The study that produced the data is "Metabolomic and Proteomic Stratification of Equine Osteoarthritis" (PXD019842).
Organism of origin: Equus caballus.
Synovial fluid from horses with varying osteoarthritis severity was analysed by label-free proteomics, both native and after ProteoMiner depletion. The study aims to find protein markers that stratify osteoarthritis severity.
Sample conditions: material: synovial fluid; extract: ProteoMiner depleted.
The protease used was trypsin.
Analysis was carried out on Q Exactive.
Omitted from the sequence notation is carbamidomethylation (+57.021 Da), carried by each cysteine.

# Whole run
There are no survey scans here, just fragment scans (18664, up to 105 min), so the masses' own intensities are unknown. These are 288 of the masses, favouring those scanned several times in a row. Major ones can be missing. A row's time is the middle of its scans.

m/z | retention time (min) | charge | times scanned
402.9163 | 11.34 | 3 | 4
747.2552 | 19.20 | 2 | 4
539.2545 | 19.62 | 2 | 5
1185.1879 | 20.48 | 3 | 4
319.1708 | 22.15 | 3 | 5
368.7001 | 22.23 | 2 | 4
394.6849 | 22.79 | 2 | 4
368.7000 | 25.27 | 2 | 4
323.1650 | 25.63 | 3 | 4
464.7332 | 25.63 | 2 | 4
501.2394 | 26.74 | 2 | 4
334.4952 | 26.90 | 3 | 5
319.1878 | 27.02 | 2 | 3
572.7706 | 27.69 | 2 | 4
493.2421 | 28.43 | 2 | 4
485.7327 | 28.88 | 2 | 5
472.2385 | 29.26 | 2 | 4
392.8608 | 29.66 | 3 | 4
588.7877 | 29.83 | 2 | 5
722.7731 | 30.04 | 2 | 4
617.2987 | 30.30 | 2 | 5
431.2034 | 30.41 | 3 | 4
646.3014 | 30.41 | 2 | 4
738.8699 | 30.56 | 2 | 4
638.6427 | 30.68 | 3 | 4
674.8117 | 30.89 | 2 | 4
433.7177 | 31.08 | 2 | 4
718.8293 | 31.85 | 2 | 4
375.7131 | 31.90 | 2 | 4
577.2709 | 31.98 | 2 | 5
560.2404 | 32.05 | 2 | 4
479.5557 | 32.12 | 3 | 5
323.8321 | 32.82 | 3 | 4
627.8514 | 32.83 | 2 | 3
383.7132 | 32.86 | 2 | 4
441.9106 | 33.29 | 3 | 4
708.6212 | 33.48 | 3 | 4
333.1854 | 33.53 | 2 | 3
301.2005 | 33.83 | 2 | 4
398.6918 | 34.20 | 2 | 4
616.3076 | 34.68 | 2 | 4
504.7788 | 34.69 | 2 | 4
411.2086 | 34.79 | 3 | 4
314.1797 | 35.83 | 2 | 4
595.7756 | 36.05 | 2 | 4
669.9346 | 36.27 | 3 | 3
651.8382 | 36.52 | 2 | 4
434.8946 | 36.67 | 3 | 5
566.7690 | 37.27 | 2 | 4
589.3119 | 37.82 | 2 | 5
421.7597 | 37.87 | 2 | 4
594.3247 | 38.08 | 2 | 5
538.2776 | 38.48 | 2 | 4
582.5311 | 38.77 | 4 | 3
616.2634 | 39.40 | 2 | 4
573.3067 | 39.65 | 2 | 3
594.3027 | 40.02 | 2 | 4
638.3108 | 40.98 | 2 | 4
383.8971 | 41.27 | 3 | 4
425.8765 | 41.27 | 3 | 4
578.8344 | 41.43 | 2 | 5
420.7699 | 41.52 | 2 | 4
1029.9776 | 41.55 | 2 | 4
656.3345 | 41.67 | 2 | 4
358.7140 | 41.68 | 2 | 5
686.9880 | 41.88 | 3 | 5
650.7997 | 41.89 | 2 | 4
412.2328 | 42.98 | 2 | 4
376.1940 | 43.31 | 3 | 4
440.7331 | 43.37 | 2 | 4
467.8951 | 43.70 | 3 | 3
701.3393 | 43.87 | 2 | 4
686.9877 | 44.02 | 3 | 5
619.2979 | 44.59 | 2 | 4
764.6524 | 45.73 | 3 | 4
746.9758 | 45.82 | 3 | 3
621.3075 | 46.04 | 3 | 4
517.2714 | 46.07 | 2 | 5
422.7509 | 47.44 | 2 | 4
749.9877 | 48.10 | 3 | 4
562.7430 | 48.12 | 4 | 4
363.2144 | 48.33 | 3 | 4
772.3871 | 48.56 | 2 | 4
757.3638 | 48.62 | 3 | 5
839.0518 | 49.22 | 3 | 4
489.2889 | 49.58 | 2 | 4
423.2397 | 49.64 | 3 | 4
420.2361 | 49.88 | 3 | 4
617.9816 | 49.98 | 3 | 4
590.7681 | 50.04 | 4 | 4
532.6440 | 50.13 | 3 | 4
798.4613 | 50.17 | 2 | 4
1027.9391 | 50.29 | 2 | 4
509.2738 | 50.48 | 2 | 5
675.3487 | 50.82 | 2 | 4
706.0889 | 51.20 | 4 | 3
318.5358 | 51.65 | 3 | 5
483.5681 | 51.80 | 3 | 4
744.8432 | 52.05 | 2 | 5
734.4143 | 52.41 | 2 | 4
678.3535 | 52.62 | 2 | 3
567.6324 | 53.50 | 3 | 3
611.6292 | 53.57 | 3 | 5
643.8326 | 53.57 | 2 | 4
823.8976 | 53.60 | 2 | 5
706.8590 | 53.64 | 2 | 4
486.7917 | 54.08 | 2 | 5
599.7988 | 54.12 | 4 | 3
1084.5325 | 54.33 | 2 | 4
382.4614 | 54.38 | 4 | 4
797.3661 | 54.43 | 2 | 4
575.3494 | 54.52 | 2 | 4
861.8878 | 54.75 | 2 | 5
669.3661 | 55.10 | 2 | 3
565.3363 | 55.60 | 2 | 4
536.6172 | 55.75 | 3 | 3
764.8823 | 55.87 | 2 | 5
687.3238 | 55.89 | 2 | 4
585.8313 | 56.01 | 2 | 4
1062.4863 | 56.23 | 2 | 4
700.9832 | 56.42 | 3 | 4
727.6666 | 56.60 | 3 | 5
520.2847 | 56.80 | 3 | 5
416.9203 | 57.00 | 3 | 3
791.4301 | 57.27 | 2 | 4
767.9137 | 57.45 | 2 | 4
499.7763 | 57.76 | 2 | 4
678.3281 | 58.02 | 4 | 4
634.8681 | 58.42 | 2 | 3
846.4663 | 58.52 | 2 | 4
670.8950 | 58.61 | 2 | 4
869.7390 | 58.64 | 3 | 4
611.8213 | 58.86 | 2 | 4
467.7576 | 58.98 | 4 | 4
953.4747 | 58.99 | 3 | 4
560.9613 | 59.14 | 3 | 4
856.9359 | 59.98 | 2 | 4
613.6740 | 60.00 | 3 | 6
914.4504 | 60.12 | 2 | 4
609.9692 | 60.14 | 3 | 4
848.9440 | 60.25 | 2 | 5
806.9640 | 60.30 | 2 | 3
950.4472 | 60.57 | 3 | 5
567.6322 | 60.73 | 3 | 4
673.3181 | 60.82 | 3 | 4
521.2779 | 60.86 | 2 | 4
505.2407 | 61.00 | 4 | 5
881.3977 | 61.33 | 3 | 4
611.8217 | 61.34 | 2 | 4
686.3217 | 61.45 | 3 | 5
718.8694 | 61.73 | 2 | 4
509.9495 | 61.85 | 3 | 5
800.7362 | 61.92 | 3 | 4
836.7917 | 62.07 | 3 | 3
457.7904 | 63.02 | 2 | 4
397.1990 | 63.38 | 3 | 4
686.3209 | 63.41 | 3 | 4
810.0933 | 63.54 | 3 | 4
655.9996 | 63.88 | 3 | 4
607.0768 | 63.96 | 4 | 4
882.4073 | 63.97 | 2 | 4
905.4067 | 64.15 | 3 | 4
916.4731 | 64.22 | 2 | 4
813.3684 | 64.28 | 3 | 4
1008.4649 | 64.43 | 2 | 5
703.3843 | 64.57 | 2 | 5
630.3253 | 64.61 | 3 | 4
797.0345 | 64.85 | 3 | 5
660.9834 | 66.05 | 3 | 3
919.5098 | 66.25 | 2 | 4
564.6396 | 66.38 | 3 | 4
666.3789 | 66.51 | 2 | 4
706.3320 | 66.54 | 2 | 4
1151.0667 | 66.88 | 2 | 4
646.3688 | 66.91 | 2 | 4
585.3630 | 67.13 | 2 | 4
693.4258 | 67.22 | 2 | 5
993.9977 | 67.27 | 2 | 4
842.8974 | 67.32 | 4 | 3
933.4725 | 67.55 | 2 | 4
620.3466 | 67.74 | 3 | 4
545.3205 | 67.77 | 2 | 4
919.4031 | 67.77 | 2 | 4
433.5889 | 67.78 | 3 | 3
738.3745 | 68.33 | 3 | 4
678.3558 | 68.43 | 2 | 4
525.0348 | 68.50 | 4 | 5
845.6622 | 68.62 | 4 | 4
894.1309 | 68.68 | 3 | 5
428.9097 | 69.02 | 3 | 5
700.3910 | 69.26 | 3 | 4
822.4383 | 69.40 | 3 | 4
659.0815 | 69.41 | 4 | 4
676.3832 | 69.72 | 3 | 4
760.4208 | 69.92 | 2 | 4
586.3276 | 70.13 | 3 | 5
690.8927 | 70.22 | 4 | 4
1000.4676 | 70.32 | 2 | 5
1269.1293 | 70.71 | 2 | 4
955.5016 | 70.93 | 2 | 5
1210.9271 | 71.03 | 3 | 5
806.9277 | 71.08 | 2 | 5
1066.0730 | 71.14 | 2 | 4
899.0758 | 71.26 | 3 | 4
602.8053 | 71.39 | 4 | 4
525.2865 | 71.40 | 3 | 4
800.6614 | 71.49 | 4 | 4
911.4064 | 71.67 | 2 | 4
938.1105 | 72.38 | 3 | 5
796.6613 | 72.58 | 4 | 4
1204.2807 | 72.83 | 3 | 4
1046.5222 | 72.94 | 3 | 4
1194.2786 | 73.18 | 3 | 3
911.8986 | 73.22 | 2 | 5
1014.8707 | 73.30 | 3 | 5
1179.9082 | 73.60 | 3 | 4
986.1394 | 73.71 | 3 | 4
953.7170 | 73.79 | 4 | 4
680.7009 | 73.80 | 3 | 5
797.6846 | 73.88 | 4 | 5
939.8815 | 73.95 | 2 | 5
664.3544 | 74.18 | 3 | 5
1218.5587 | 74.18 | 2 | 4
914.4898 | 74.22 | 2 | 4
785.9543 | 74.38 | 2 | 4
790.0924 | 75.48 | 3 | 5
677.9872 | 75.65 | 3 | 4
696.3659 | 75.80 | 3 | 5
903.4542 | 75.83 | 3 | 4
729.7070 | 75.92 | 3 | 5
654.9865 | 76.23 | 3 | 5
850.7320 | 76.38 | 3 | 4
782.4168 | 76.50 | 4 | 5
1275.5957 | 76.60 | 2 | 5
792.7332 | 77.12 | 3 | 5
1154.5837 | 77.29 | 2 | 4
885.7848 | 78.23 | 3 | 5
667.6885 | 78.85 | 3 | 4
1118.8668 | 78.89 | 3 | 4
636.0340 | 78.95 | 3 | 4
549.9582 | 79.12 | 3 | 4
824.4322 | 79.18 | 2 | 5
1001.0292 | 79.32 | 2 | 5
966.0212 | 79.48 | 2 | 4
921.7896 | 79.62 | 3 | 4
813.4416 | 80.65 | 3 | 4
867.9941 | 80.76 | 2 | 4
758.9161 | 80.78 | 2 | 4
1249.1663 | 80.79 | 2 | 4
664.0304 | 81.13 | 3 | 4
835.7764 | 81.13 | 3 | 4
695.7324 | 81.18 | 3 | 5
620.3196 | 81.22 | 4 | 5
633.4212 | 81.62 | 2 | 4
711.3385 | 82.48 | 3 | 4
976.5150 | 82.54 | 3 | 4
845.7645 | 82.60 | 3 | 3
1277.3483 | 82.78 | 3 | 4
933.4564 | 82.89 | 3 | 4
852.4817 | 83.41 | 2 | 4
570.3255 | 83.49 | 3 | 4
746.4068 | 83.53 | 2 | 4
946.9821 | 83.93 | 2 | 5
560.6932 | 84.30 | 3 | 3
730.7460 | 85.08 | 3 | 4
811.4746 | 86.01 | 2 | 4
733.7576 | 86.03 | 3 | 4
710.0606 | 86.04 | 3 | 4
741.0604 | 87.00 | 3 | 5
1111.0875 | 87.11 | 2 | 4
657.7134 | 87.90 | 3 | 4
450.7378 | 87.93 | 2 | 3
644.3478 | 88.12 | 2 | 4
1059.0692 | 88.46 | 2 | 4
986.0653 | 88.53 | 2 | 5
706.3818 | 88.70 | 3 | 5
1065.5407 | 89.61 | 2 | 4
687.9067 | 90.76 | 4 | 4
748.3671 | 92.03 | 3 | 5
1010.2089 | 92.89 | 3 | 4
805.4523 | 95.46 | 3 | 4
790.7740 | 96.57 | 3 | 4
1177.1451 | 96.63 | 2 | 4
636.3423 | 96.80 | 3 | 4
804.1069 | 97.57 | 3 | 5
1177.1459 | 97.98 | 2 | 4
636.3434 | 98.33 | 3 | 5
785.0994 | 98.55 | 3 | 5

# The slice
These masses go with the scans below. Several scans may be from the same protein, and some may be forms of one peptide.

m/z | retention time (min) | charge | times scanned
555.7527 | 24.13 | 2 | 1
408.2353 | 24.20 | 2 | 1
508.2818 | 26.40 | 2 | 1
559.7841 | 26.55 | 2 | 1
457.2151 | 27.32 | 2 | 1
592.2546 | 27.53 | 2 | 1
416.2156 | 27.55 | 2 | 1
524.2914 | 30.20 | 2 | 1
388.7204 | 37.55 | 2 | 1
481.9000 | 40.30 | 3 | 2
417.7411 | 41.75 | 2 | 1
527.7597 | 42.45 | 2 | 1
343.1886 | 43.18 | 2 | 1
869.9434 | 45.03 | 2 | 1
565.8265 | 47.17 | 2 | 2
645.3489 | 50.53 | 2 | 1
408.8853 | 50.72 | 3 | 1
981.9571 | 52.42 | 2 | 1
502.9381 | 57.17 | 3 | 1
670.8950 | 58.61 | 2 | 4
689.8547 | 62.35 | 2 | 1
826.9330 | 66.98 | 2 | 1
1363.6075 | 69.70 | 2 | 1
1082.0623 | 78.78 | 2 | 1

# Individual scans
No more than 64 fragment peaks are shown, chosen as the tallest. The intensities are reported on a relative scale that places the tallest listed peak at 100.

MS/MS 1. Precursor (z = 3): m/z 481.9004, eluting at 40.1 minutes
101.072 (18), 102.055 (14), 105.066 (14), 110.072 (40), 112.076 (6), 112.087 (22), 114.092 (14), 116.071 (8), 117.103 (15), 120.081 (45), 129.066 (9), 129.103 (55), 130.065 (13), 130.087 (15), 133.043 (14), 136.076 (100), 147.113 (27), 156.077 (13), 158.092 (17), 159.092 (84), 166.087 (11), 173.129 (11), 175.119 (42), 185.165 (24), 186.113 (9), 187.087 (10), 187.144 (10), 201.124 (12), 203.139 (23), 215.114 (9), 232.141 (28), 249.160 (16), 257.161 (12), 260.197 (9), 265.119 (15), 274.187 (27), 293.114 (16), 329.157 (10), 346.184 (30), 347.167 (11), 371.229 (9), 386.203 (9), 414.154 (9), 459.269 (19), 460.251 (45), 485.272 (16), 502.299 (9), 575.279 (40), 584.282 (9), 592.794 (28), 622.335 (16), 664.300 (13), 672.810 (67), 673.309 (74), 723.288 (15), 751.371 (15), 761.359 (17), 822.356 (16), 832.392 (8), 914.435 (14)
Potential peptides: {"VCNRYEYLNGR": "near certain, 99%"}
Source protein: Plasminogen (PLG, A0A9L0SQ87)
Peak annotations:
101.072 18 ?
102.055 14 imm(E)
105.066 14 ?
110.072 40 ?
112.076 6 ?
112.087 22 imm(R-NH3)
114.092 14 ?
116.071 8 ?
117.103 15 ?
120.081 45 ?
129.066 9 ?
129.103 55 ?
130.065 13 ?
130.087 15 ?
133.043 14 imm(C(cam))
136.076 100 imm(Y)
147.113 27 ?
156.077 13 ?
158.092 17 y_1-NH3
159.092 84 ?
166.087 11 ?
173.129 11 ?
175.119 42 y_1
185.165 24 ?
186.113 9 ?
187.087 10 ?
187.144 10 ?
201.124 12 ?
203.139 23 ?
215.114 9 y_2-NH3
232.141 28 y_2
249.160 16 ?
257.161 12 ?
260.197 9 ?
265.119 15 ?
274.187 27 ?
293.114 16 ?
329.157 10 y_3-NH3
346.184 30 y_3
347.167 11 ?
371.229 9 ?
386.203 9 ?
414.154 9 ?
459.269 19 y_4
460.251 45 ?
485.272 16 ?
502.299 9 ?
575.279 40 ?
584.282 9 y_9-NH3++
592.794 28 y_9++
622.335 16 y_5
664.300 13 y_10-NH3++
672.810 67 y_10++
673.309 74 y_10++ isotope
723.288 15 ?
751.371 15 y_6
761.359 17 ?
822.356 16 b_6
832.392 8 ?
914.435 14 y_7

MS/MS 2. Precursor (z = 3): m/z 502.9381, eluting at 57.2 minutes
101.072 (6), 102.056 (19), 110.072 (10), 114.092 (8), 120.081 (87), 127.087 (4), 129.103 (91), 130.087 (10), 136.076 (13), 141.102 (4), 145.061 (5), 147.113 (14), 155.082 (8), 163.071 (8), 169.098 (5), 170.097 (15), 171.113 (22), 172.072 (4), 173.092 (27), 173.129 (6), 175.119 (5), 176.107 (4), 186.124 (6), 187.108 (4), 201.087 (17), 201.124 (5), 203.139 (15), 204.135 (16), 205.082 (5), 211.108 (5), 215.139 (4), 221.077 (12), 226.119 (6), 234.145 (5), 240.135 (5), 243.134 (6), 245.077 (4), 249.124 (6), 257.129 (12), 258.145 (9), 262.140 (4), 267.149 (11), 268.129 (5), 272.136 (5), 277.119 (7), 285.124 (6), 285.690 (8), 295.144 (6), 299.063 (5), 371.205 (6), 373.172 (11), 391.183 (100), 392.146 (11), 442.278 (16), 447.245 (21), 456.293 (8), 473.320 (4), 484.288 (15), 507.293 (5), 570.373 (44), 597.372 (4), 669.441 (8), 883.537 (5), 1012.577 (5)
Potential peptides: {"AEFFEDVVPAVRK": "near certain, 99%"}
Source protein: Enolase-phosphatase E1 (ENOPH1, A0A9L0RGH0)
Peak annotations:
101.072 6 ?
102.056 19 imm(E)
110.072 10 ?
114.092 8 ?
120.081 87 imm(F)
127.087 4 ?
129.103 91 y_1-H2O
130.087 10 y_1-NH3
136.076 13 ?
141.102 4 ?
145.061 5 ?
147.113 14 y_1
155.082 8 ?
163.071 8 ?
169.098 5 ?
170.097 15 ?
171.113 22 ?
172.072 4 ?
173.092 27 a_2
173.129 6 ?
175.119 5 ?
176.107 4 ?
186.124 6 ?
187.108 4 ?
201.087 17 b_2
201.124 5 ?
203.139 15 ?
204.135 16 ?
205.082 5 ?
211.108 5 ?
215.139 4 ?
221.077 12 ?
226.119 6 ?
234.145 5 ?
240.135 5 ?
243.134 6 ?
245.077 4 ?
249.124 6 ?
257.129 12 ?
258.145 9 ?
262.140 4 ?
267.149 11 ?
268.129 5 ?
272.136 5 ?
277.119 7 ?
285.124 6 ?
285.690 8 y_5++
295.144 6 ?
299.063 5 ?
371.205 6 ?
373.172 11 ?
391.183 100 ?
392.146 11 int. FED
442.278 16 ?
447.245 21 ?
456.293 8 y_4-NH3
473.320 4 y_4
484.288 15 ?
507.293 5 ?
570.373 44 y_5
597.372 4 ?
669.441 8 y_6
883.537 5 y_8
1012.577 5 y_9

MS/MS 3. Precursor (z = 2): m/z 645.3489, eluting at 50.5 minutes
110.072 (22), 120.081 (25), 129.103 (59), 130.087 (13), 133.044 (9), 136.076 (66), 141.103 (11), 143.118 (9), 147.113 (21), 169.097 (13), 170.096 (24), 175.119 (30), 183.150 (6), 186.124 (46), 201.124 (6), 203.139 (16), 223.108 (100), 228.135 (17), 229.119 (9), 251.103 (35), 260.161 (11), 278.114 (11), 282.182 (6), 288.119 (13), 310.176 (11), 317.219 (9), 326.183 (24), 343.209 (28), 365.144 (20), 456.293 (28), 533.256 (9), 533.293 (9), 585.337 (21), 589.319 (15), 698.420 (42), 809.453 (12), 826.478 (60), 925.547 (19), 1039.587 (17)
Potential peptides: {"SYNVQLELPAR": "near certain, 99%"}
Source protein: Nidogen 2 (NID2, F6VYL1)
Peak annotations:
110.072 22 ?
120.081 25 ?
129.103 59 ?
130.087 13 ?
133.044 9 ?
136.076 66 imm(Y)
141.103 11 int. PA-CO
143.118 9 ?
147.113 21 ?
169.097 13 int. PA
170.096 24 ?
175.119 30 y_1
183.150 6 ?
186.124 46 ?
201.124 6 ?
203.139 16 ?
223.108 100 a_2
228.135 17 int. VQ
229.119 9 ?
251.103 35 b_2
260.161 11 ?
278.114 11 int. YN
282.182 6 int. LPA
288.119 13 ?
310.176 11 ?
317.219 9 ?
326.183 24 y_3-NH3
343.209 28 y_3
365.144 20 b_3
456.293 28 y_4
533.256 9 ?
533.293 9 ?
585.337 21 y_5
589.319 15 ?
698.420 42 y_6
809.453 12 y_7-NH3
826.478 60 y_7
925.547 19 y_8
1039.587 17 y_9

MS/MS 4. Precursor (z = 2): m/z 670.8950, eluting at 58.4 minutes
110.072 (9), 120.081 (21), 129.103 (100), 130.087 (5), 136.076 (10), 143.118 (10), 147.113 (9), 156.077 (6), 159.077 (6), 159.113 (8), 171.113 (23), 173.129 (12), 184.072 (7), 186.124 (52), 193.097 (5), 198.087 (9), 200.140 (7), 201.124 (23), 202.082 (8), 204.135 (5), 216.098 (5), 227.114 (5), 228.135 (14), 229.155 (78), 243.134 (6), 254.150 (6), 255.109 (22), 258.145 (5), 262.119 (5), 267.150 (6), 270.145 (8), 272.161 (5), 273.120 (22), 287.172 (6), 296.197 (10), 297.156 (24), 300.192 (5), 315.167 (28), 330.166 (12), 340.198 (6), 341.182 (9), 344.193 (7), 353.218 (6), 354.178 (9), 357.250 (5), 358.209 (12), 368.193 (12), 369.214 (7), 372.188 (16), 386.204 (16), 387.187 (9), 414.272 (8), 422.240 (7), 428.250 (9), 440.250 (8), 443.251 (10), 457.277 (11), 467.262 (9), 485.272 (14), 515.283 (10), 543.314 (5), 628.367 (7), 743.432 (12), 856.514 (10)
Potential peptides: {"LGGSAVISLEGKPL": "near certain, 99%"}
Source protein: Cofilin 1 (CFL1, F7DXG8)
Peak annotations:
110.072 9 ?
120.081 21 ?
129.103 100 ?
130.087 5 ?
136.076 10 ?
143.118 10 a_2
147.113 9 ?
156.077 6 ?
159.077 6 ?
159.113 8 ?
171.113 23 b_2
173.129 12 ?
184.072 7 int. GGS-H2O
186.124 52 ?
193.097 5 ?
198.087 9 int. GSA-H2O
200.140 7 a_3
201.124 23 ?
202.082 8 int. GGS
204.135 5 ?
216.098 5 int. GSA
227.114 5 ?
228.135 14 b_3
229.155 78 y_2
243.134 6 ?
254.150 6 ?
255.109 22 ?
258.145 5 int. SAV
262.119 5 ?
267.150 6 ?
270.145 8 ?
272.161 5 ?
273.120 22 int. GGSA
287.172 6 a_4
296.197 10 ?
297.156 24 b_4-H2O
300.192 5 int. VIS
315.167 28 b_4
330.166 12 int. SLE
340.198 6 ?
341.182 9 ?
344.193 7 ?
353.218 6 ?
354.178 9 ?
357.250 5 y_3
358.209 12 a_5
368.193 12 b_5-H2O
369.214 7 ?
372.188 16 ?
386.204 16 b_5
387.187 9 int. SLEG
414.272 8 y_4
422.240 7 ?
428.250 9 int. LEGK
440.250 8 ?
443.251 10 int. ISLE
457.277 11 a_6
467.262 9 b_6-H2O
485.272 14 b_6
515.283 10 ?
543.314 5 y_5
628.367 7 ?
743.432 12 y_7
856.514 10 y_8

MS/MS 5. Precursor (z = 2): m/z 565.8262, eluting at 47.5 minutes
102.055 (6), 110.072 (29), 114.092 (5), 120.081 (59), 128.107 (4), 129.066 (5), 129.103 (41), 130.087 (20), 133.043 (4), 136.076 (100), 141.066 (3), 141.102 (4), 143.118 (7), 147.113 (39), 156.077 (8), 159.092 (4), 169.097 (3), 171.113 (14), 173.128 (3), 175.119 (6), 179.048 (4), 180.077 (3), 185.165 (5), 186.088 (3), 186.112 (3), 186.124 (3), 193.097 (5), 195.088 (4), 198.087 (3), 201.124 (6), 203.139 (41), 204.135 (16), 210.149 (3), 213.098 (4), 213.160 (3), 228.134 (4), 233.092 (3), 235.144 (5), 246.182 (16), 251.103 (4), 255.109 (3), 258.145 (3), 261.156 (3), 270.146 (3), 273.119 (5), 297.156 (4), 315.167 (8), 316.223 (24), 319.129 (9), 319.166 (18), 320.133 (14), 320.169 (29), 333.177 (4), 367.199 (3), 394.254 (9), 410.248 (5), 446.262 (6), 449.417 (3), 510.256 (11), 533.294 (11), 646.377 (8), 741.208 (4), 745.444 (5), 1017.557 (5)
Relative to scan 4, this peptide measures about 210.14 Da lighter. Shared peaks include scan 4's b_2, b_3 and b_4. Shifted by that mass: that scan's y_3 to 147.113 (y_1 here), y_4 to 204.135 (y_2 here), y_5 to 333.177 (y_3 here), y_7 to 533.294 (y_5 here), y_8 to 646.377 (y_6 here).
Potential peptides: {"LGGSAVISLEGK": "near certain, 99%"}
Source protein: Cofilin 1 (CFL1, F7DXG8)
Peak annotations:
102.055 6 imm(E)
110.072 29 ?
114.092 5 ?
120.081 59 ?
128.107 4 ?
129.066 5 ?
129.103 41 y_1-H2O
130.087 20 y_1-NH3
133.043 4 ?
136.076 100 ?
141.066 3 ?
141.102 4 ?
143.118 7 a_2
147.113 39 y_1
156.077 8 ?
159.092 4 ?
169.097 3 ?
171.113 14 b_2
173.128 3 ?
175.119 6 ?
179.048 4 ?
180.077 3 ?
185.165 5 ?
186.088 3 ?
186.112 3 ?
186.124 3 y_2-H2O
193.097 5 ?
195.088 4 ?
198.087 3 ?
201.124 6 ?
203.139 41 ?
204.135 16 y_2
210.149 3 ?
213.098 4 ?
213.160 3 ?
228.134 4 b_3
233.092 3 ?
235.144 5 ?
246.182 16 ?
251.103 4 ?
255.109 3 ?
258.145 3 int. SAV
261.156 3 ?
270.146 3 ?
273.119 5 int. GGSA
297.156 4 b_4-H2O
315.167 8 b_4
316.223 24 ?
319.129 9 ?
319.166 18 ?
320.133 14 ?
320.169 29 ?
333.177 4 y_3
367.199 3 ?
394.254 9 ?
410.248 5 ?
446.262 6 y_4
449.417 3 ?
510.256 11 ?
533.294 11 y_5
646.377 8 y_6
741.208 4 ?
745.444 5 y_7
1017.557 5 y_11

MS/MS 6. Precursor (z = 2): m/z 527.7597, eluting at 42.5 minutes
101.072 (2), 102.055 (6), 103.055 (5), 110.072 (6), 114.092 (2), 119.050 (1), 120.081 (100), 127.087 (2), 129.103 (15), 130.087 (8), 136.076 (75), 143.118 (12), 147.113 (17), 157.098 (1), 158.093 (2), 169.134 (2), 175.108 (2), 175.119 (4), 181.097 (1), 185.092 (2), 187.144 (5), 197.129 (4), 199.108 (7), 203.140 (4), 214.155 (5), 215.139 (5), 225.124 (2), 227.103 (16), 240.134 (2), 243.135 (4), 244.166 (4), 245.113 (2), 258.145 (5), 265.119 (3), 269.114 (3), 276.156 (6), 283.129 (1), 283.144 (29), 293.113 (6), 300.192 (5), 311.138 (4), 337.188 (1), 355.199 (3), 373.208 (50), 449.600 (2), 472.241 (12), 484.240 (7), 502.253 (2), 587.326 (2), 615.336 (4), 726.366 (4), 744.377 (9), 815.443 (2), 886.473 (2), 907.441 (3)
Potential peptides: {"FYELEPEK": "near certain, 99%"}
Source protein: Alpha-1,4 glucan phosphorylase (PYGB, F6ZD04)
Peak annotations:
101.072 2 ?
102.055 6 imm(E)
103.055 5 ?
110.072 6 ?
114.092 2 ?
119.050 1 ?
120.081 100 imm(F)
127.087 2 ?
129.103 15 y_1-H2O
130.087 8 y_1-NH3
136.076 75 imm(Y)
143.118 12 ?
147.113 17 y_1
157.098 1 ?
158.093 2 ?
169.134 2 ?
175.108 2 ?
175.119 4 ?
181.097 1 ?
185.092 2 ?
187.144 5 ?
197.129 4 ?
199.108 7 int. EP-CO
203.140 4 ?
214.155 5 ?
215.139 5 int. EL-CO
225.124 2 int. EL-H2O
227.103 16 int. EP
240.134 2 ?
243.135 4 int. EL
244.166 4 ?
245.113 2 ?
258.145 5 y_2-H2O
265.119 3 int. YE-CO
269.114 3 ?
276.156 6 y_2
283.129 1 ?
283.144 29 a_2
293.113 6 int. YE
300.192 5 ?
311.138 4 b_2
337.188 1 ?
355.199 3 y_3-H2O
373.208 50 y_3
449.600 2 ?
472.241 12 ?
484.240 7 y_4-H2O
502.253 2 y_4
587.326 2 ?
615.336 4 y_5
726.366 4 y_6-H2O
744.377 9 y_6
815.443 2 ?
886.473 2 ?
907.441 3 y_7

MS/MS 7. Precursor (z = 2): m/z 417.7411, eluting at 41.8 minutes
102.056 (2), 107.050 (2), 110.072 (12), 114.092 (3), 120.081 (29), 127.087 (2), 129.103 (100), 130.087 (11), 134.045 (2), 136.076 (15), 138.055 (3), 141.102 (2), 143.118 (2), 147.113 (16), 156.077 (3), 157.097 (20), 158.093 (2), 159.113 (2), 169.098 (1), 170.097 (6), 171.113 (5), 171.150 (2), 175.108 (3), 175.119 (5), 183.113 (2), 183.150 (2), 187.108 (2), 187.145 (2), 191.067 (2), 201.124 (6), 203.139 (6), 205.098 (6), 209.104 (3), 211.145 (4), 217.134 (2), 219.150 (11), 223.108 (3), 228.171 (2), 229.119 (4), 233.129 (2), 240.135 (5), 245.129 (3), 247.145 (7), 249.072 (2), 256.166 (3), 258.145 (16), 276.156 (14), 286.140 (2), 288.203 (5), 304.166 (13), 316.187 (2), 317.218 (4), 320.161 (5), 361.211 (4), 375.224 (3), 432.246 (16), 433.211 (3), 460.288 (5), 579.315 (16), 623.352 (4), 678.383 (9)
Potential peptides: {"GVVFGVEK": "near certain, 99%"}
Source protein: Proteasome subunit alpha type (PSMA3, F7ANR3)
Peak annotations:
102.056 2 imm(E)
107.050 2 ?
110.072 12 ?
114.092 3 ?
120.081 29 imm(F)
127.087 2 ?
129.103 100 a_2
130.087 11 y_1-NH3
134.045 2 ?
136.076 15 ?
138.055 3 ?
141.102 2 ?
143.118 2 ?
147.113 16 y_1
156.077 3 ?
157.097 20 b_2
158.093 2 ?
159.113 2 ?
169.098 1 ?
170.097 6 ?
171.113 5 ?
171.150 2 ?
175.108 3 ?
175.119 5 ?
183.113 2 ?
183.150 2 ?
187.108 2 ?
187.145 2 ?
191.067 2 ?
201.124 6 int. VE-CO
203.139 6 ?
205.098 6 int. FG
209.104 3 ?
211.145 4 ?
217.134 2 ?
219.150 11 int. VF-CO
223.108 3 ?
228.171 2 a_3
229.119 4 int. VE
233.129 2 ?
240.135 5 ?
245.129 3 ?
247.145 7 int. VF
249.072 2 ?
256.166 3 b_3
258.145 16 y_2-H2O
276.156 14 y_2
286.140 2 int. GVE
288.203 5 ?
304.166 13 int. VFG
316.187 2 ?
317.218 4 ?
320.161 5 ?
361.211 4 ?
375.224 3 y_3
432.246 16 y_4
433.211 3 int. FGVE
460.288 5 ?
579.315 16 y_5
623.352 4 ?
678.383 9 y_6

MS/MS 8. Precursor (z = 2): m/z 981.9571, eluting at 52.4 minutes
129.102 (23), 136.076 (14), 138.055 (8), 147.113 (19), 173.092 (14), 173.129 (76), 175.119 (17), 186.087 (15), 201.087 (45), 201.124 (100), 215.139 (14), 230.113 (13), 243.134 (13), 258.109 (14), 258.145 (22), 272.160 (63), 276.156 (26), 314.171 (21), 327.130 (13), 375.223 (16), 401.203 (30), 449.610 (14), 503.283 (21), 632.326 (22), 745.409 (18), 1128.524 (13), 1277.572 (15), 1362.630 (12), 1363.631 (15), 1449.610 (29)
Potential peptides: {"SLAELGDCNEELEQVEK": "near certain, 99%"}
Source protein: Spondin-1 (SPON1, F6TRQ6)
Peak annotations:
129.102 23 y_1-H2O
136.076 14 ?
138.055 8 ?
147.113 19 y_1
173.092 14 int. AE-CO
173.129 76 a_2
175.119 17 ?
186.087 15 ?
201.087 45 int. AE
201.124 100 b_2
215.139 14 int. EL-CO
230.113 13 int. EQ-CO
243.134 13 int. EL
258.109 14 int. EQ
258.145 22 y_2-H2O
272.160 63 b_3
276.156 26 y_2
314.171 21 int. LAE
327.130 13 ?
375.223 16 y_3
401.203 30 b_4
449.610 14 ?
503.283 21 y_4
632.326 22 y_5
745.409 18 y_6
1128.524 13 ?
1277.572 15 y_10
1362.630 12 ?
1363.631 15 ?
1449.610 29 y_12

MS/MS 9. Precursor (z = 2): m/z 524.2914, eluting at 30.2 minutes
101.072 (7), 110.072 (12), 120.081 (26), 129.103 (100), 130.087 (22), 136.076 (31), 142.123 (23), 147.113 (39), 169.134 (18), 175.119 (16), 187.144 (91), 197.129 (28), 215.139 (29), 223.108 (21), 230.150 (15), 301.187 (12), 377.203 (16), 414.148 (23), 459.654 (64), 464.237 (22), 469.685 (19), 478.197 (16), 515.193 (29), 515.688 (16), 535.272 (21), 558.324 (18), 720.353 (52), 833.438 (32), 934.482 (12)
Potential peptides: {"ITIGQASTEK": "near certain, 99%"}
Source protein: C-1-tetrahydrofolate synthase, cytoplasmic (MTHFD1, A0A9L0SVF2)
Peak annotations:
101.072 7 imm(Q)
110.072 12 ?
120.081 26 ?
129.103 100 y_1-H2O
130.087 22 y_1-NH3
136.076 31 ?
142.123 23 ?
147.113 39 y_1
169.134 18 ?
175.119 16 ?
187.144 91 a_2
197.129 28 b_2-H2O
215.139 29 b_2
223.108 21 ?
230.150 15 ?
301.187 12 ?
377.203 16 y_3
414.148 23 ?
459.654 64 ?
464.237 22 y_4
469.685 19 ?
478.197 16 ?
515.193 29 ?
515.688 16 ?
535.272 21 y_5
558.324 18 ?
720.353 52 y_7
833.438 32 y_8
934.482 12 y_9

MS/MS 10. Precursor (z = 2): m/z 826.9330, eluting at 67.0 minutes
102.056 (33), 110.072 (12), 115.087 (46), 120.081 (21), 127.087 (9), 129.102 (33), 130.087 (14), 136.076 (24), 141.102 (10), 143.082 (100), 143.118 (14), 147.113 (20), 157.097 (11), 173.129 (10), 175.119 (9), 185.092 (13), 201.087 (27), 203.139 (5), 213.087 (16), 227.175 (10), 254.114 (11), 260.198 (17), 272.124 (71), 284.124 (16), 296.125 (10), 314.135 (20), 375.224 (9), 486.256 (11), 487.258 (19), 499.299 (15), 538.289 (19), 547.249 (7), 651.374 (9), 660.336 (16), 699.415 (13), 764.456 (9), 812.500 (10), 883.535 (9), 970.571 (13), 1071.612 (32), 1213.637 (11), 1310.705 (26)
Potential peptides: {"AAEAPSSFQLLYDLK": "near certain, 99%"}
Source protein: C-1-tetrahydrofolate synthase, cytoplasmic (MTHFD1, A0A9L0SVF2)
Peak annotations:
102.056 33 imm(E)
110.072 12 ?
115.087 46 a_2
120.081 21 imm(F)
127.087 9 ?
129.102 33 y_1-H2O
130.087 14 y_1-NH3
136.076 24 imm(Y)
141.102 10 ?
143.082 100 b_2
143.118 14 ?
147.113 20 y_1
157.097 11 int. PS-CO
173.129 10 ?
175.119 9 ?
185.092 13 int. PS
201.087 27 int. AE
203.139 5 ?
213.087 16 ?
227.175 10 int. LL
254.114 11 b_3-H2O
260.198 17 y_2
272.124 71 b_3
284.124 16 ?
296.125 10 ?
314.135 20 ?
375.224 9 y_3
486.256 11 ?
487.258 19 ?
499.299 15 ?
538.289 19 y_4
547.249 7 int. PSSFQ
651.374 9 y_5
660.336 16 int. PSSFQL
699.415 13 ?
764.456 9 y_6
812.500 10 ?
883.535 9 ?
970.571 13 ?
1071.612 32 ?
1213.637 11 y_10
1310.705 26 y_11

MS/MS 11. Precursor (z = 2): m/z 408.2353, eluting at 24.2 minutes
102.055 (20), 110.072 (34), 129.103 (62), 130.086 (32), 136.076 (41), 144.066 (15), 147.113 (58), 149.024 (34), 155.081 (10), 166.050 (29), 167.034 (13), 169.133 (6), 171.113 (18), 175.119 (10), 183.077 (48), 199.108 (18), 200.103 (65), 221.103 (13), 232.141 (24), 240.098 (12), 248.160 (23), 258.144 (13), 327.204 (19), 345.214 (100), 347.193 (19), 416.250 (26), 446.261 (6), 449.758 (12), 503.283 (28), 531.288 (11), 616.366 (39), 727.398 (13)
Potential peptides: {"AQLSAPTK": "near certain, 99%"}
Source protein: Collagen type V alpha 1 chain (COL5A1, A0A5F5PRZ7)
Peak annotations:
102.055 20 ?
110.072 34 ?
129.103 62 y_1-H2O
130.086 32 y_1-NH3
136.076 41 ?
144.066 15 ?
147.113 58 y_1
149.024 34 ?
155.081 10 ?
166.050 29 ?
167.034 13 ?
169.133 6 ?
171.113 18 int. PT-CO
175.119 10 ?
183.077 48 b_2-NH3
199.108 18 int. PT
200.103 65 b_2
221.103 13 ?
232.141 24 ?
240.098 12 ?
248.160 23 y_2
258.144 13 ?
327.204 19 y_3-H2O
345.214 100 y_3
347.193 19 ?
416.250 26 y_4
446.261 6 ?
449.758 12 ?
503.283 28 y_5
531.288 11 ?
616.366 39 y_6
727.398 13 y_7-NH3

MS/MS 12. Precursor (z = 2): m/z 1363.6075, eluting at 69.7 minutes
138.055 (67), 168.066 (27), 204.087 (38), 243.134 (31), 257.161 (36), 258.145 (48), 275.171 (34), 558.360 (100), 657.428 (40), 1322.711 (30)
Potential peptides: {"LEEEDEDQDDGESGCTFLVGLIQK": "toss-up, 60%", "another sequence or form": "toss-up, 40%"}
Source protein: Calpain-2 catalytic subunit (CAPN2, F6PGW8), if the peptide is right
Peak annotations:
138.055 67 ?
168.066 27 ?
204.087 38 ?
243.134 31 b_2
257.161 36 y_2-H2O
258.145 48 y_2-NH3
275.171 34 y_2
558.360 100 y_5
657.428 40 y_6
1322.711 30 y_12

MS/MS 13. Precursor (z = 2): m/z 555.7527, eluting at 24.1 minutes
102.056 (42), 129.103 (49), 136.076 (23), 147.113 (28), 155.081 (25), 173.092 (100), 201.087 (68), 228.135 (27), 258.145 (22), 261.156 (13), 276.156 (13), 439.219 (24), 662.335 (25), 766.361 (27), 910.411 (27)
Potential peptides: {"AEGSPTEYEK": "near certain, 99%"}
Source protein: Aldo-keto reductase family 1 member A1 (NASP, F7CBN0)
Peak annotations:
102.056 42 imm(E)
129.103 49 y_1-H2O
136.076 23 imm(Y)
147.113 28 y_1
155.081 25 ?
173.092 100 a_2
201.087 68 b_2
228.135 27 ?
258.145 22 y_2-H2O
261.156 13 ?
276.156 13 y_2
439.219 24 y_3
662.335 25 ?
766.361 27 y_6
910.411 27 y_8

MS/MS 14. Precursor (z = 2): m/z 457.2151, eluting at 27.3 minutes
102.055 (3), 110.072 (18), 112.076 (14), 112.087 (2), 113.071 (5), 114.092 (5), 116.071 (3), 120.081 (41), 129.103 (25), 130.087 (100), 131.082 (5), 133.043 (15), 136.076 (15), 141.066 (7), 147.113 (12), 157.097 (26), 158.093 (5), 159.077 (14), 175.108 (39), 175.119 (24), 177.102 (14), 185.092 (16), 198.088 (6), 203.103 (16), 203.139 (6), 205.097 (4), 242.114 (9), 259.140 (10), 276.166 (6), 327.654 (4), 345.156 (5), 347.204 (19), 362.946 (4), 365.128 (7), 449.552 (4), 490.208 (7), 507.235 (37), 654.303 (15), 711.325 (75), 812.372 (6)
Potential peptides: {"TTGFCATR": "near certain, 99%"}
Source protein: Collagen type V alpha 1 chain (COL5A1, A0A5F5PRZ7)
Peak annotations:
102.055 3 ?
110.072 18 ?
112.076 14 ?
112.087 2 imm(R-NH3)
113.071 5 ?
114.092 5 ?
116.071 3 ?
120.081 41 imm(F)
129.103 25 ?
130.087 100 ?
131.082 5 int. TG-CO
133.043 15 imm(C(cam))
136.076 15 ?
141.066 7 int. TG-H2O
147.113 12 ?
157.097 26 ?
158.093 5 y_1-NH3
159.077 14 int. TG
175.108 39 a_2
175.119 24 y_1
177.102 14 int. GF-CO
185.092 16 b_2-H2O
198.088 6 ?
203.103 16 b_2
203.139 6 ?
205.097 4 int. GF
242.114 9 b_3-H2O
259.140 10 y_2-NH3
276.166 6 y_2
327.654 4 y_5++
345.156 5 ?
347.204 19 y_3
362.946 4 ?
365.128 7 int. GFC
449.552 4 ?
490.208 7 y_4-NH3
507.235 37 y_4
654.303 15 y_5
711.325 75 y_6
812.372 6 y_7

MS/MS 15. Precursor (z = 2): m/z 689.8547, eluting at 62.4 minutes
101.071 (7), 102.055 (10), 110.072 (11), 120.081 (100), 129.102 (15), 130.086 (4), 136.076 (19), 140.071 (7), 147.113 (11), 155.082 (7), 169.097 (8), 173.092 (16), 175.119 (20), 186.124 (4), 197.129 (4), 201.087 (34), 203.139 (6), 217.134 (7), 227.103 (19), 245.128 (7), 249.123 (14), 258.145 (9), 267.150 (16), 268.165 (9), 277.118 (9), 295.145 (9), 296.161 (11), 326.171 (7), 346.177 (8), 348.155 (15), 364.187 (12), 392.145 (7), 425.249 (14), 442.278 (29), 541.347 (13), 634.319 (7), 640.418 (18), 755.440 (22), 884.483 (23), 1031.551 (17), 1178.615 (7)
Relative to scan 2, the neutral mass is about 128.10 Da lighter. Recurring here: that scan's b_2. Moved by the same mass: that scan's y_5 to 442.278 (y_4 here), y_6 to 541.347 (y_5 here), y_8 to 755.440 (y_7 here), y_9 to 884.483 (y_8 here).
Potential peptides: {"AEFFEDVVPAVR": "near certain, 99%"}
Source protein: Enolase-phosphatase E1 (ENOPH1, A0A9L0RGH0)
Peak annotations:
101.071 7 ?
102.055 10 imm(E)
110.072 11 ?
120.081 100 imm(F)
129.102 15 ?
130.086 4 ?
136.076 19 ?
140.071 7 ?
147.113 11 ?
155.082 7 ?
169.097 8 int. PA
173.092 16 a_2
175.119 20 y_1
186.124 4 ?
197.129 4 int. VP
201.087 34 b_2
203.139 6 ?
217.134 7 ?
227.103 19 ?
245.128 7 ?
249.123 14 int. EF-CO
258.145 9 ?
267.150 16 int. FF-CO
268.165 9 int. VPA
277.118 9 int. EF
295.145 9 int. FF
296.161 11 ?
326.171 7 ?
346.177 8 ?
348.155 15 b_3
364.187 12 ?
392.145 7 int. FED
425.249 14 y_4-NH3
442.278 29 y_4
541.347 13 y_5
634.319 7 ?
640.418 18 y_6
755.440 22 y_7
884.483 23 y_8
1031.551 17 y_9
1178.615 7 y_10

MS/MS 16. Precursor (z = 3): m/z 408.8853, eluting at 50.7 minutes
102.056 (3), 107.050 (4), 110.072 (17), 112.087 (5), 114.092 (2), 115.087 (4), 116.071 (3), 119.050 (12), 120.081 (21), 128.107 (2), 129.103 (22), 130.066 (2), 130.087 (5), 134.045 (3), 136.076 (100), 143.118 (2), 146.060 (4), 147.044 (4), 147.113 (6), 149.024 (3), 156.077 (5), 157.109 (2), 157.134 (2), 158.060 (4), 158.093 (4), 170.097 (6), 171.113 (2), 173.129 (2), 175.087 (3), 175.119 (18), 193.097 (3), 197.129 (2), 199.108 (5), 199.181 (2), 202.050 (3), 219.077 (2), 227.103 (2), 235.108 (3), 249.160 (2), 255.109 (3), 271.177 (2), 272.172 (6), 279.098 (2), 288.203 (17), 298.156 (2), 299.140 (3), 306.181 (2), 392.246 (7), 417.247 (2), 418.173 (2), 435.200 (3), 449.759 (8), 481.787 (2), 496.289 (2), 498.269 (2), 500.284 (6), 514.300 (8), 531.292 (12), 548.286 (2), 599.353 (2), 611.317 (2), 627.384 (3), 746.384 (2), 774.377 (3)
Potential peptides: {"YYDRLPELR": "near certain, 98%"}
Source protein: Alpha-1,4 glucan phosphorylase (PYGB, F6ZD04)
Peak annotations:
102.056 3 imm(E)
107.050 4 ?
110.072 17 ?
112.087 5 imm(R-NH3)
114.092 2 ?
115.087 4 ?
116.071 3 ?
119.050 12 ?
120.081 21 ?
128.107 2 ?
129.103 22 ?
130.066 2 ?
130.087 5 ?
134.045 3 ?
136.076 100 imm(Y)
143.118 2 ?
146.060 4 ?
147.044 4 ?
147.113 6 ?
149.024 3 ?
156.077 5 ?
157.109 2 y_1-H2O
157.134 2 ?
158.060 4 ?
158.093 4 y_1-NH3
170.097 6 ?
171.113 2 ?
173.129 2 ?
175.087 3 ?
175.119 18 y_1
193.097 3 ?
197.129 2 ?
199.108 5 int. PE-CO
199.181 2 ?
202.050 3 ?
219.077 2 ?
227.103 2 int. PE
235.108 3 ?
249.160 2 ?
255.109 3 ?
271.177 2 y_2-NH3
272.172 6 ?
279.098 2 int. YD
288.203 17 y_2
298.156 2 ?
299.140 3 a_2
306.181 2 ?
392.246 7 y_6++
417.247 2 y_3
418.173 2 ?
435.200 3 int. YDR
449.759 8 y_7++
481.787 2 ?
496.289 2 y_4-H2O
498.269 2 ?
500.284 6 ?
514.300 8 y_4
531.292 12 y_8++
548.286 2 int. YDRL
599.353 2 ?
611.317 2 ?
627.384 3 y_5
746.384 2 ?
774.377 3 ?

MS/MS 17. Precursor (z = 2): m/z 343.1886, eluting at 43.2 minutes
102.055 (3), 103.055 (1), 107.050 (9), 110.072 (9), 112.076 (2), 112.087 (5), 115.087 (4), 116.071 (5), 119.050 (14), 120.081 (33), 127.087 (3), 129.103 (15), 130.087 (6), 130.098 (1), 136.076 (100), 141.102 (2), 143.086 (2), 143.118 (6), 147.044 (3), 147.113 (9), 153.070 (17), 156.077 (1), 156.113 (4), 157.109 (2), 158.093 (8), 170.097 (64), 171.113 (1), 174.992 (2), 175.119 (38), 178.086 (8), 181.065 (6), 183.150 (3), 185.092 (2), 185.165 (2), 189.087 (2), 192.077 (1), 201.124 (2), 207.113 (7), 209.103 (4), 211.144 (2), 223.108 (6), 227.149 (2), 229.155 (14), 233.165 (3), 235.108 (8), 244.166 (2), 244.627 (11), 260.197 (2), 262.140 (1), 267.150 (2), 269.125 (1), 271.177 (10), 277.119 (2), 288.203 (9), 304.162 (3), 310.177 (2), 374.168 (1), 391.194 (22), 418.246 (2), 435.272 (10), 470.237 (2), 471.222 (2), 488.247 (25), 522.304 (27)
Potential peptides: no peptide assigned

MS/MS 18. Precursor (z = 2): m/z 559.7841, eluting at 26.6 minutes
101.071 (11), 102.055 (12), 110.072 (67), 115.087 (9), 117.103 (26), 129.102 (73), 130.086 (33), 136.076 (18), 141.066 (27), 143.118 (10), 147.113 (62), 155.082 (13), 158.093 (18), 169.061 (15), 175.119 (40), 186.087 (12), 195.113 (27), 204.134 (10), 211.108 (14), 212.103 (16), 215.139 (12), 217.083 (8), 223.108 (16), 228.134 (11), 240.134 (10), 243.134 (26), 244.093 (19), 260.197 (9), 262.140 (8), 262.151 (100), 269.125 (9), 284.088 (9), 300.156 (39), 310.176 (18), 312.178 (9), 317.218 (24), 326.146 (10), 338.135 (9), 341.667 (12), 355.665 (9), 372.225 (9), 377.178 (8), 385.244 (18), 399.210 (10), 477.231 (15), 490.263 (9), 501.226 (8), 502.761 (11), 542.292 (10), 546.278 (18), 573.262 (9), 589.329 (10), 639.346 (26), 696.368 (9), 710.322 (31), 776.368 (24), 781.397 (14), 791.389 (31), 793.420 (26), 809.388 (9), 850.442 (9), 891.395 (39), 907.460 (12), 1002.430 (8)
Potential peptides: {"GGPGGPGPP[Oxidation]GPAGK": "likely, 70%", "another sequence or form": "long shot, 30%"}
Source protein: Collagen type III alpha 1 chain (COL3A1, A0A9L0T3T3), if the peptide is right
Peak annotations:
101.071 11 ?
102.055 12 ?
110.072 67 ?
115.087 9 ?
117.103 26 ?
129.102 73 y_1-H2O
130.086 33 y_1-NH3
136.076 18 ?
141.066 27 ?
143.118 10 ?
147.113 62 y_1
155.082 13 ?
158.093 18 ?
169.061 15 ?
175.119 40 ?
186.087 12 ?
195.113 27 ?
204.134 10 y_2
211.108 14 ?
212.103 16 b_3
215.139 12 ?
217.083 8 ?
223.108 16 ?
228.134 11 ?
240.134 10 ?
243.134 26 ?
244.093 19 ?
260.197 9 ?
262.140 8 ?
262.151 100 ?
269.125 9 b_4
284.088 9 ?
300.156 39 ?
310.176 18 ?
312.178 9 ?
317.218 24 ?
326.146 10 b_5
338.135 9 ?
341.667 12 ?
355.665 9 ?
372.225 9 y_4
377.178 8 ?
385.244 18 ?
399.210 10 ?
477.231 15 ?
490.263 9 ?
501.226 8 ?
502.761 11 y_12++
542.292 10 y_6
546.278 18 ?
573.262 9 ?
589.329 10 ?
639.346 26 y_7
696.368 9 y_8
710.322 31 ?
776.368 24 ?
781.397 14 ?
791.389 31 ?
793.420 26 y_9
809.388 9 ?
850.442 9 y_10
891.395 39 ?
907.460 12 y_11
1002.430 8 ?

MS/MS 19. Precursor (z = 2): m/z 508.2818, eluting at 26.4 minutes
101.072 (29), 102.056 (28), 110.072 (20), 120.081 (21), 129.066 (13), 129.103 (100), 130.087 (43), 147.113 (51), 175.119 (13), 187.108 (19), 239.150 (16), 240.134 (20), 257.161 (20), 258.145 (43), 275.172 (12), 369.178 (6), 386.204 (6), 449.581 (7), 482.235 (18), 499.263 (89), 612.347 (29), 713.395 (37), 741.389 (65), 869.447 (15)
Potential peptides: {"RVQDLEQK": "likely, 80%", "another sequence or form": "long shot, 20%"}
Peak annotations:
101.072 29 imm(Q)
102.056 28 imm(E)
110.072 20 ?
120.081 21 ?
129.066 13 ?
129.103 100 y_1-H2O
130.087 43 y_1-NH3
147.113 51 y_1
175.119 13 ?
187.108 19 ?
239.150 16 b_2-NH3
240.134 20 ?
257.161 20 y_2-H2O
258.145 43 y_2-NH3
275.172 12 y_2
369.178 6 ?
386.204 6 y_3-H2O
449.581 7 ?
482.235 18 b_4-NH3
499.263 89 b_4
612.347 29 b_5
713.395 37 a_6
741.389 65 b_6
869.447 15 b_7

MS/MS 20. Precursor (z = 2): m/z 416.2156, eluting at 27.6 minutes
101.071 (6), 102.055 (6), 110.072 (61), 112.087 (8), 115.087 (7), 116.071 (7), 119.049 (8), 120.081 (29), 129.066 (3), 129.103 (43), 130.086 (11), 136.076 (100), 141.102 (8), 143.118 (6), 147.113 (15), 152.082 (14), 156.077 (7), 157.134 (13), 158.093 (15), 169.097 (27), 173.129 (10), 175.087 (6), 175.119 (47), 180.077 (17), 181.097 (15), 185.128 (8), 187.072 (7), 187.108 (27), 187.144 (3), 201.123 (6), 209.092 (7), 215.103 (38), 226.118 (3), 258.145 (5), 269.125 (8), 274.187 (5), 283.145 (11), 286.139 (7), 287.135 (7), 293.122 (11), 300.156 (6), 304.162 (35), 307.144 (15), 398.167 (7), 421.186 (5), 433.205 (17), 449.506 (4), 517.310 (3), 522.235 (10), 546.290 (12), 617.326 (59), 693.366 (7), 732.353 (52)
Potential peptides: {"VDALEER": "near certain, 99%"}
Source protein: Thiopurine S-methyltransferase (TPMT, Q3BCR6)
Peak annotations:
101.071 6 ?
102.055 6 imm(E)
110.072 61 ?
112.087 8 imm(R-NH3)
115.087 7 ?
116.071 7 ?
119.049 8 ?
120.081 29 ?
129.066 3 ?
129.103 43 ?
130.086 11 ?
136.076 100 ?
141.102 8 ?
143.118 6 ?
147.113 15 ?
152.082 14 ?
156.077 7 ?
157.134 13 ?
158.093 15 y_1-NH3
169.097 27 ?
173.129 10 ?
175.087 6 ?
175.119 47 y_1
180.077 17 ?
181.097 15 ?
185.128 8 ?
187.072 7 ?
187.108 27 a_2
187.144 3 ?
201.123 6 ?
209.092 7 ?
215.103 38 b_2
226.118 3 ?
258.145 5 a_3
269.125 8 ?
274.187 5 ?
283.145 11 ?
286.139 7 b_3
287.135 7 y_2-NH3
293.122 11 ?
300.156 6 int. DAL
304.162 35 y_2
307.144 15 ?
398.167 7 ?
421.186 5 ?
433.205 17 y_3
449.506 4 ?
517.310 3 ?
522.235 10 ?
546.290 12 y_4
617.326 59 y_5
693.366 7 ?
732.353 52 y_6

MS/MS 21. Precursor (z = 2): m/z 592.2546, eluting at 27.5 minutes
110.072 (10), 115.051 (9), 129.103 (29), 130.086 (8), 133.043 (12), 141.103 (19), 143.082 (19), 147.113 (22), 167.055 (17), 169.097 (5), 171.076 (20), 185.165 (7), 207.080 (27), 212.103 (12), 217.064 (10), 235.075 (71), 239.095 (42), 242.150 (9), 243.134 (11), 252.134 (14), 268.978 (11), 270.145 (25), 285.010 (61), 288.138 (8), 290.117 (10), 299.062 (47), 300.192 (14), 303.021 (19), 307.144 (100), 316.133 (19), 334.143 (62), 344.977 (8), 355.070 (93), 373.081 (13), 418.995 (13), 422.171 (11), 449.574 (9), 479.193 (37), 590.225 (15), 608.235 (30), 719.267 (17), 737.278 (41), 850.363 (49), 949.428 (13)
Potential peptides: {"M[Oxidation]SVIEEGDCK": "near certain, 99%"}
Source protein: Alpha-1,4 glucan phosphorylase (PYGB, F6ZD04)
Peak annotations:
110.072 10 ?
115.051 9 ?
129.103 29 y_1-H2O
130.086 8 y_1-NH3
133.043 12 imm(C(cam))
141.103 19 ?
143.082 19 ?
147.113 22 y_1
167.055 17 ?
169.097 5 ?
171.076 20 b_2-CH4SO
185.165 7 ?
207.080 27 a_2
212.103 12 ?
217.064 10 b_2-H2O
235.075 71 b_2
239.095 42 ?
242.150 9 ?
243.134 11 int. IE
252.134 14 ?
268.978 11 ?
270.145 25 b_3-CH4SO
285.010 61 ?
288.138 8 ?
290.117 10 y_2-NH3
299.062 47 ?
300.192 14 int. SVI
303.021 19 ?
307.144 100 y_2
316.133 19 b_3-H2O
334.143 62 b_3
344.977 8 ?
355.070 93 ?
373.081 13 ?
418.995 13 ?
422.171 11 y_3
449.574 9 ?
479.193 37 y_4
590.225 15 y_5-H2O
608.235 30 y_5
719.267 17 y_6-H2O
737.278 41 y_6
850.363 49 y_7
949.428 13 y_8

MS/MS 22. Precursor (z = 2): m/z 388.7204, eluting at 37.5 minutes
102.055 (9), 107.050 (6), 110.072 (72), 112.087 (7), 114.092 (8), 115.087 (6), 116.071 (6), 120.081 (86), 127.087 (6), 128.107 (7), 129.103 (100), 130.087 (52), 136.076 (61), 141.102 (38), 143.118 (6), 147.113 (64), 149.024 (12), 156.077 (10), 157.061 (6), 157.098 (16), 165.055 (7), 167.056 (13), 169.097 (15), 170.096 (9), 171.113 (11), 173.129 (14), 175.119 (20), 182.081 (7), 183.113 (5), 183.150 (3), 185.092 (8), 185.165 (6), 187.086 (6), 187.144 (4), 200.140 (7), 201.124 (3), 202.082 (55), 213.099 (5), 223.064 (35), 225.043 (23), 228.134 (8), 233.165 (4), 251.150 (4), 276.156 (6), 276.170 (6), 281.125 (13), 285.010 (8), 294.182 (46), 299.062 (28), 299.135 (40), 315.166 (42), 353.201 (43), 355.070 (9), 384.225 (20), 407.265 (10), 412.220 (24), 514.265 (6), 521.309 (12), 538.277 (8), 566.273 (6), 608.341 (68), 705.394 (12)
Potential peptides: {"APSNLFK": "near certain, 99%"}
Source protein: Calpain-2 catalytic subunit (CAPN2, F6PGW8)
Peak annotations:
102.055 9 ?
107.050 6 ?
110.072 72 ?
112.087 7 ?
114.092 8 ?
115.087 6 ?
116.071 6 ?
120.081 86 imm(F)
127.087 6 ?
128.107 7 ?
129.103 100 y_1-H2O
130.087 52 y_1-NH3
136.076 61 ?
141.102 38 a_2
143.118 6 ?
147.113 64 y_1
149.024 12 ?
156.077 10 ?
157.061 6 ?
157.098 16 ?
165.055 7 ?
167.056 13 ?
169.097 15 b_2
170.096 9 ?
171.113 11 ?
173.129 14 ?
175.119 20 ?
182.081 7 ?
183.113 5 ?
183.150 3 ?
185.092 8 ?
185.165 6 ?
187.086 6 ?
187.144 4 ?
200.140 7 ?
201.124 3 ?
202.082 55 ?
213.099 5 ?
223.064 35 ?
225.043 23 ?
228.134 8 a_3
233.165 4 ?
251.150 4 ?
276.156 6 ?
276.170 6 y_2-H2O
281.125 13 int. PSN-H2O
285.010 8 ?
294.182 46 y_2
299.062 28 ?
299.135 40 int. PSN
315.166 42 int. SNL
353.201 43 y_6++
355.070 9 ?
384.225 20 ?
407.265 10 y_3
412.220 24 int. PSNL
514.265 6 ?
521.309 12 y_4
538.277 8 ?
566.273 6 ?
608.341 68 y_5
705.394 12 y_6

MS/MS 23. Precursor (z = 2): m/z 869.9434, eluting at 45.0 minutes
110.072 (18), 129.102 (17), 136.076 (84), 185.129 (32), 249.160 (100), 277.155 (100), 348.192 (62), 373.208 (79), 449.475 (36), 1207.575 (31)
Potential peptides: {"YIAIASTTVETSEPEK": "very likely, 90%"}
Source protein: Rab GDP dissociation inhibitor (GDI1, A0A3Q2HND7)
Peak annotations:
110.072 18 ?
129.102 17 y_1-H2O
136.076 84 imm(Y)
185.129 32 int. IA
249.160 100 a_2
277.155 100 b_2
348.192 62 b_3
373.208 79 y_3
449.475 36 ?
1207.575 31 y_11

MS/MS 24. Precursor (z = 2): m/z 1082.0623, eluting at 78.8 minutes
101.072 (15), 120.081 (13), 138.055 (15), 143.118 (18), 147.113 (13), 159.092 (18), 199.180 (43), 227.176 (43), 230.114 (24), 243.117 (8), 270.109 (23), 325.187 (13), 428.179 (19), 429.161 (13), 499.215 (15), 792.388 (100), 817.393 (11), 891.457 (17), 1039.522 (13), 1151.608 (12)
Potential peptides: {"LLTQPGDWTLFVPTNDAFK": "very likely, 90%"}
Source protein: Periostin (POSTN, F6Y0G5)
Peak annotations:
101.072 15 imm(Q)
120.081 13 imm(F)
138.055 15 ?
143.118 18 ?
147.113 13 y_1
159.092 18 imm(W)
199.180 43 a_2
227.176 43 b_2
230.114 24 int. TQ
243.117 8 ?
270.109 23 int. PGD
325.187 13 ?
428.179 19 int. PTND
429.161 13 ?
499.215 15 int. PTNDA
792.388 100 y_7
817.393 11 ?
891.457 17 y_8
1039.522 13 ?
1151.608 12 y_10

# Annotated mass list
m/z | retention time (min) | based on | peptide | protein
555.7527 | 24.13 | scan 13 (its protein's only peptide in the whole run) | AEGSPTEYEK | NASP (rests on one peptide)
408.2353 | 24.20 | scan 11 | AQLSAPTK | COL5A1
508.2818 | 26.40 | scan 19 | RVQDLEQK (uncertain) | -
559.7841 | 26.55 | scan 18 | GGPGGPGPP[Oxidation]GPAGK (uncertain) | COL3A1, if the peptide is right
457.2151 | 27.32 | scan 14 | TTGFCATR | COL5A1
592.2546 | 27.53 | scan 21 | M[Oxidation]SVIEEGDCK | PYGB
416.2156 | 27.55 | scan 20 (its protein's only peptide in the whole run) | VDALEER | TPMT (rests on one peptide)
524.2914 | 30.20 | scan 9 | ITIGQASTEK | MTHFD1
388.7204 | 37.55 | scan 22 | APSNLFK | CAPN2
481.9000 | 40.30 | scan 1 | VCNRYEYLNGR | PLG
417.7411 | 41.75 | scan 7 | GVVFGVEK | PSMA3
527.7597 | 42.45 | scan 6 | FYELEPEK | PYGB
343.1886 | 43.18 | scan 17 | unknown | -
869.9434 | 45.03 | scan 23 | YIAIASTTVETSEPEK | GDI1
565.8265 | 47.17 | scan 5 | LGGSAVISLEGK | CFL1
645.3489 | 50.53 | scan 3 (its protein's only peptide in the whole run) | SYNVQLELPAR | NID2 (rests on one peptide)
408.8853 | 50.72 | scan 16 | YYDRLPELR | PYGB
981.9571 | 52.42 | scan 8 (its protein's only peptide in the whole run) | SLAELGDCNEELEQVEK | SPON1 (rests on one peptide)
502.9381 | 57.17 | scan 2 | AEFFEDVVPAVRK | ENOPH1
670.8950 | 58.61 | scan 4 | LGGSAVISLEGKPL | CFL1
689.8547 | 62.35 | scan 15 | AEFFEDVVPAVR | ENOPH1
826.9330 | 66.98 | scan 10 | AAEAPSSFQLLYDLK | MTHFD1
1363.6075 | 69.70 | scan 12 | LEEEDEDQDDGESGCTFLVGLIQK (uncertain) | CAPN2, if the peptide is right
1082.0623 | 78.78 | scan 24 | LLTQPGDWTLFVPTNDAFK | POSTN

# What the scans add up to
- Scans 2 and 15: 2 peptides of Enolase-phosphatase E1 (ENOPH1, A0A9L0RGH0). These scans cover residues 234-246 of its 366 residues.
- Scans 4 and 5: 2 peptides of Cofilin 1 (CFL1, F7DXG8). These scans cover residues 183-196 of its 196 residues.
- Scans 6, 16 and 21: 3 peptides of Alpha-1,4 glucan phosphorylase (PYGB, F6ZD04). These scans cover residues 429-438, 472-479 and 732-740 of its 843 residues.
- Scans 9 and 10: 2 peptides of C-1-tetrahydrofolate synthase, cytoplasmic (MTHFD1, A0A9L0SVF2). These scans cover residues 544-553 and 805-819 of its 941 residues.
- Scans 11 and 14: 2 peptides of Collagen type V alpha 1 chain (COL5A1, A0A5F5PRZ7). These scans cover residues 59-66 and 82-89 of its 1843 residues.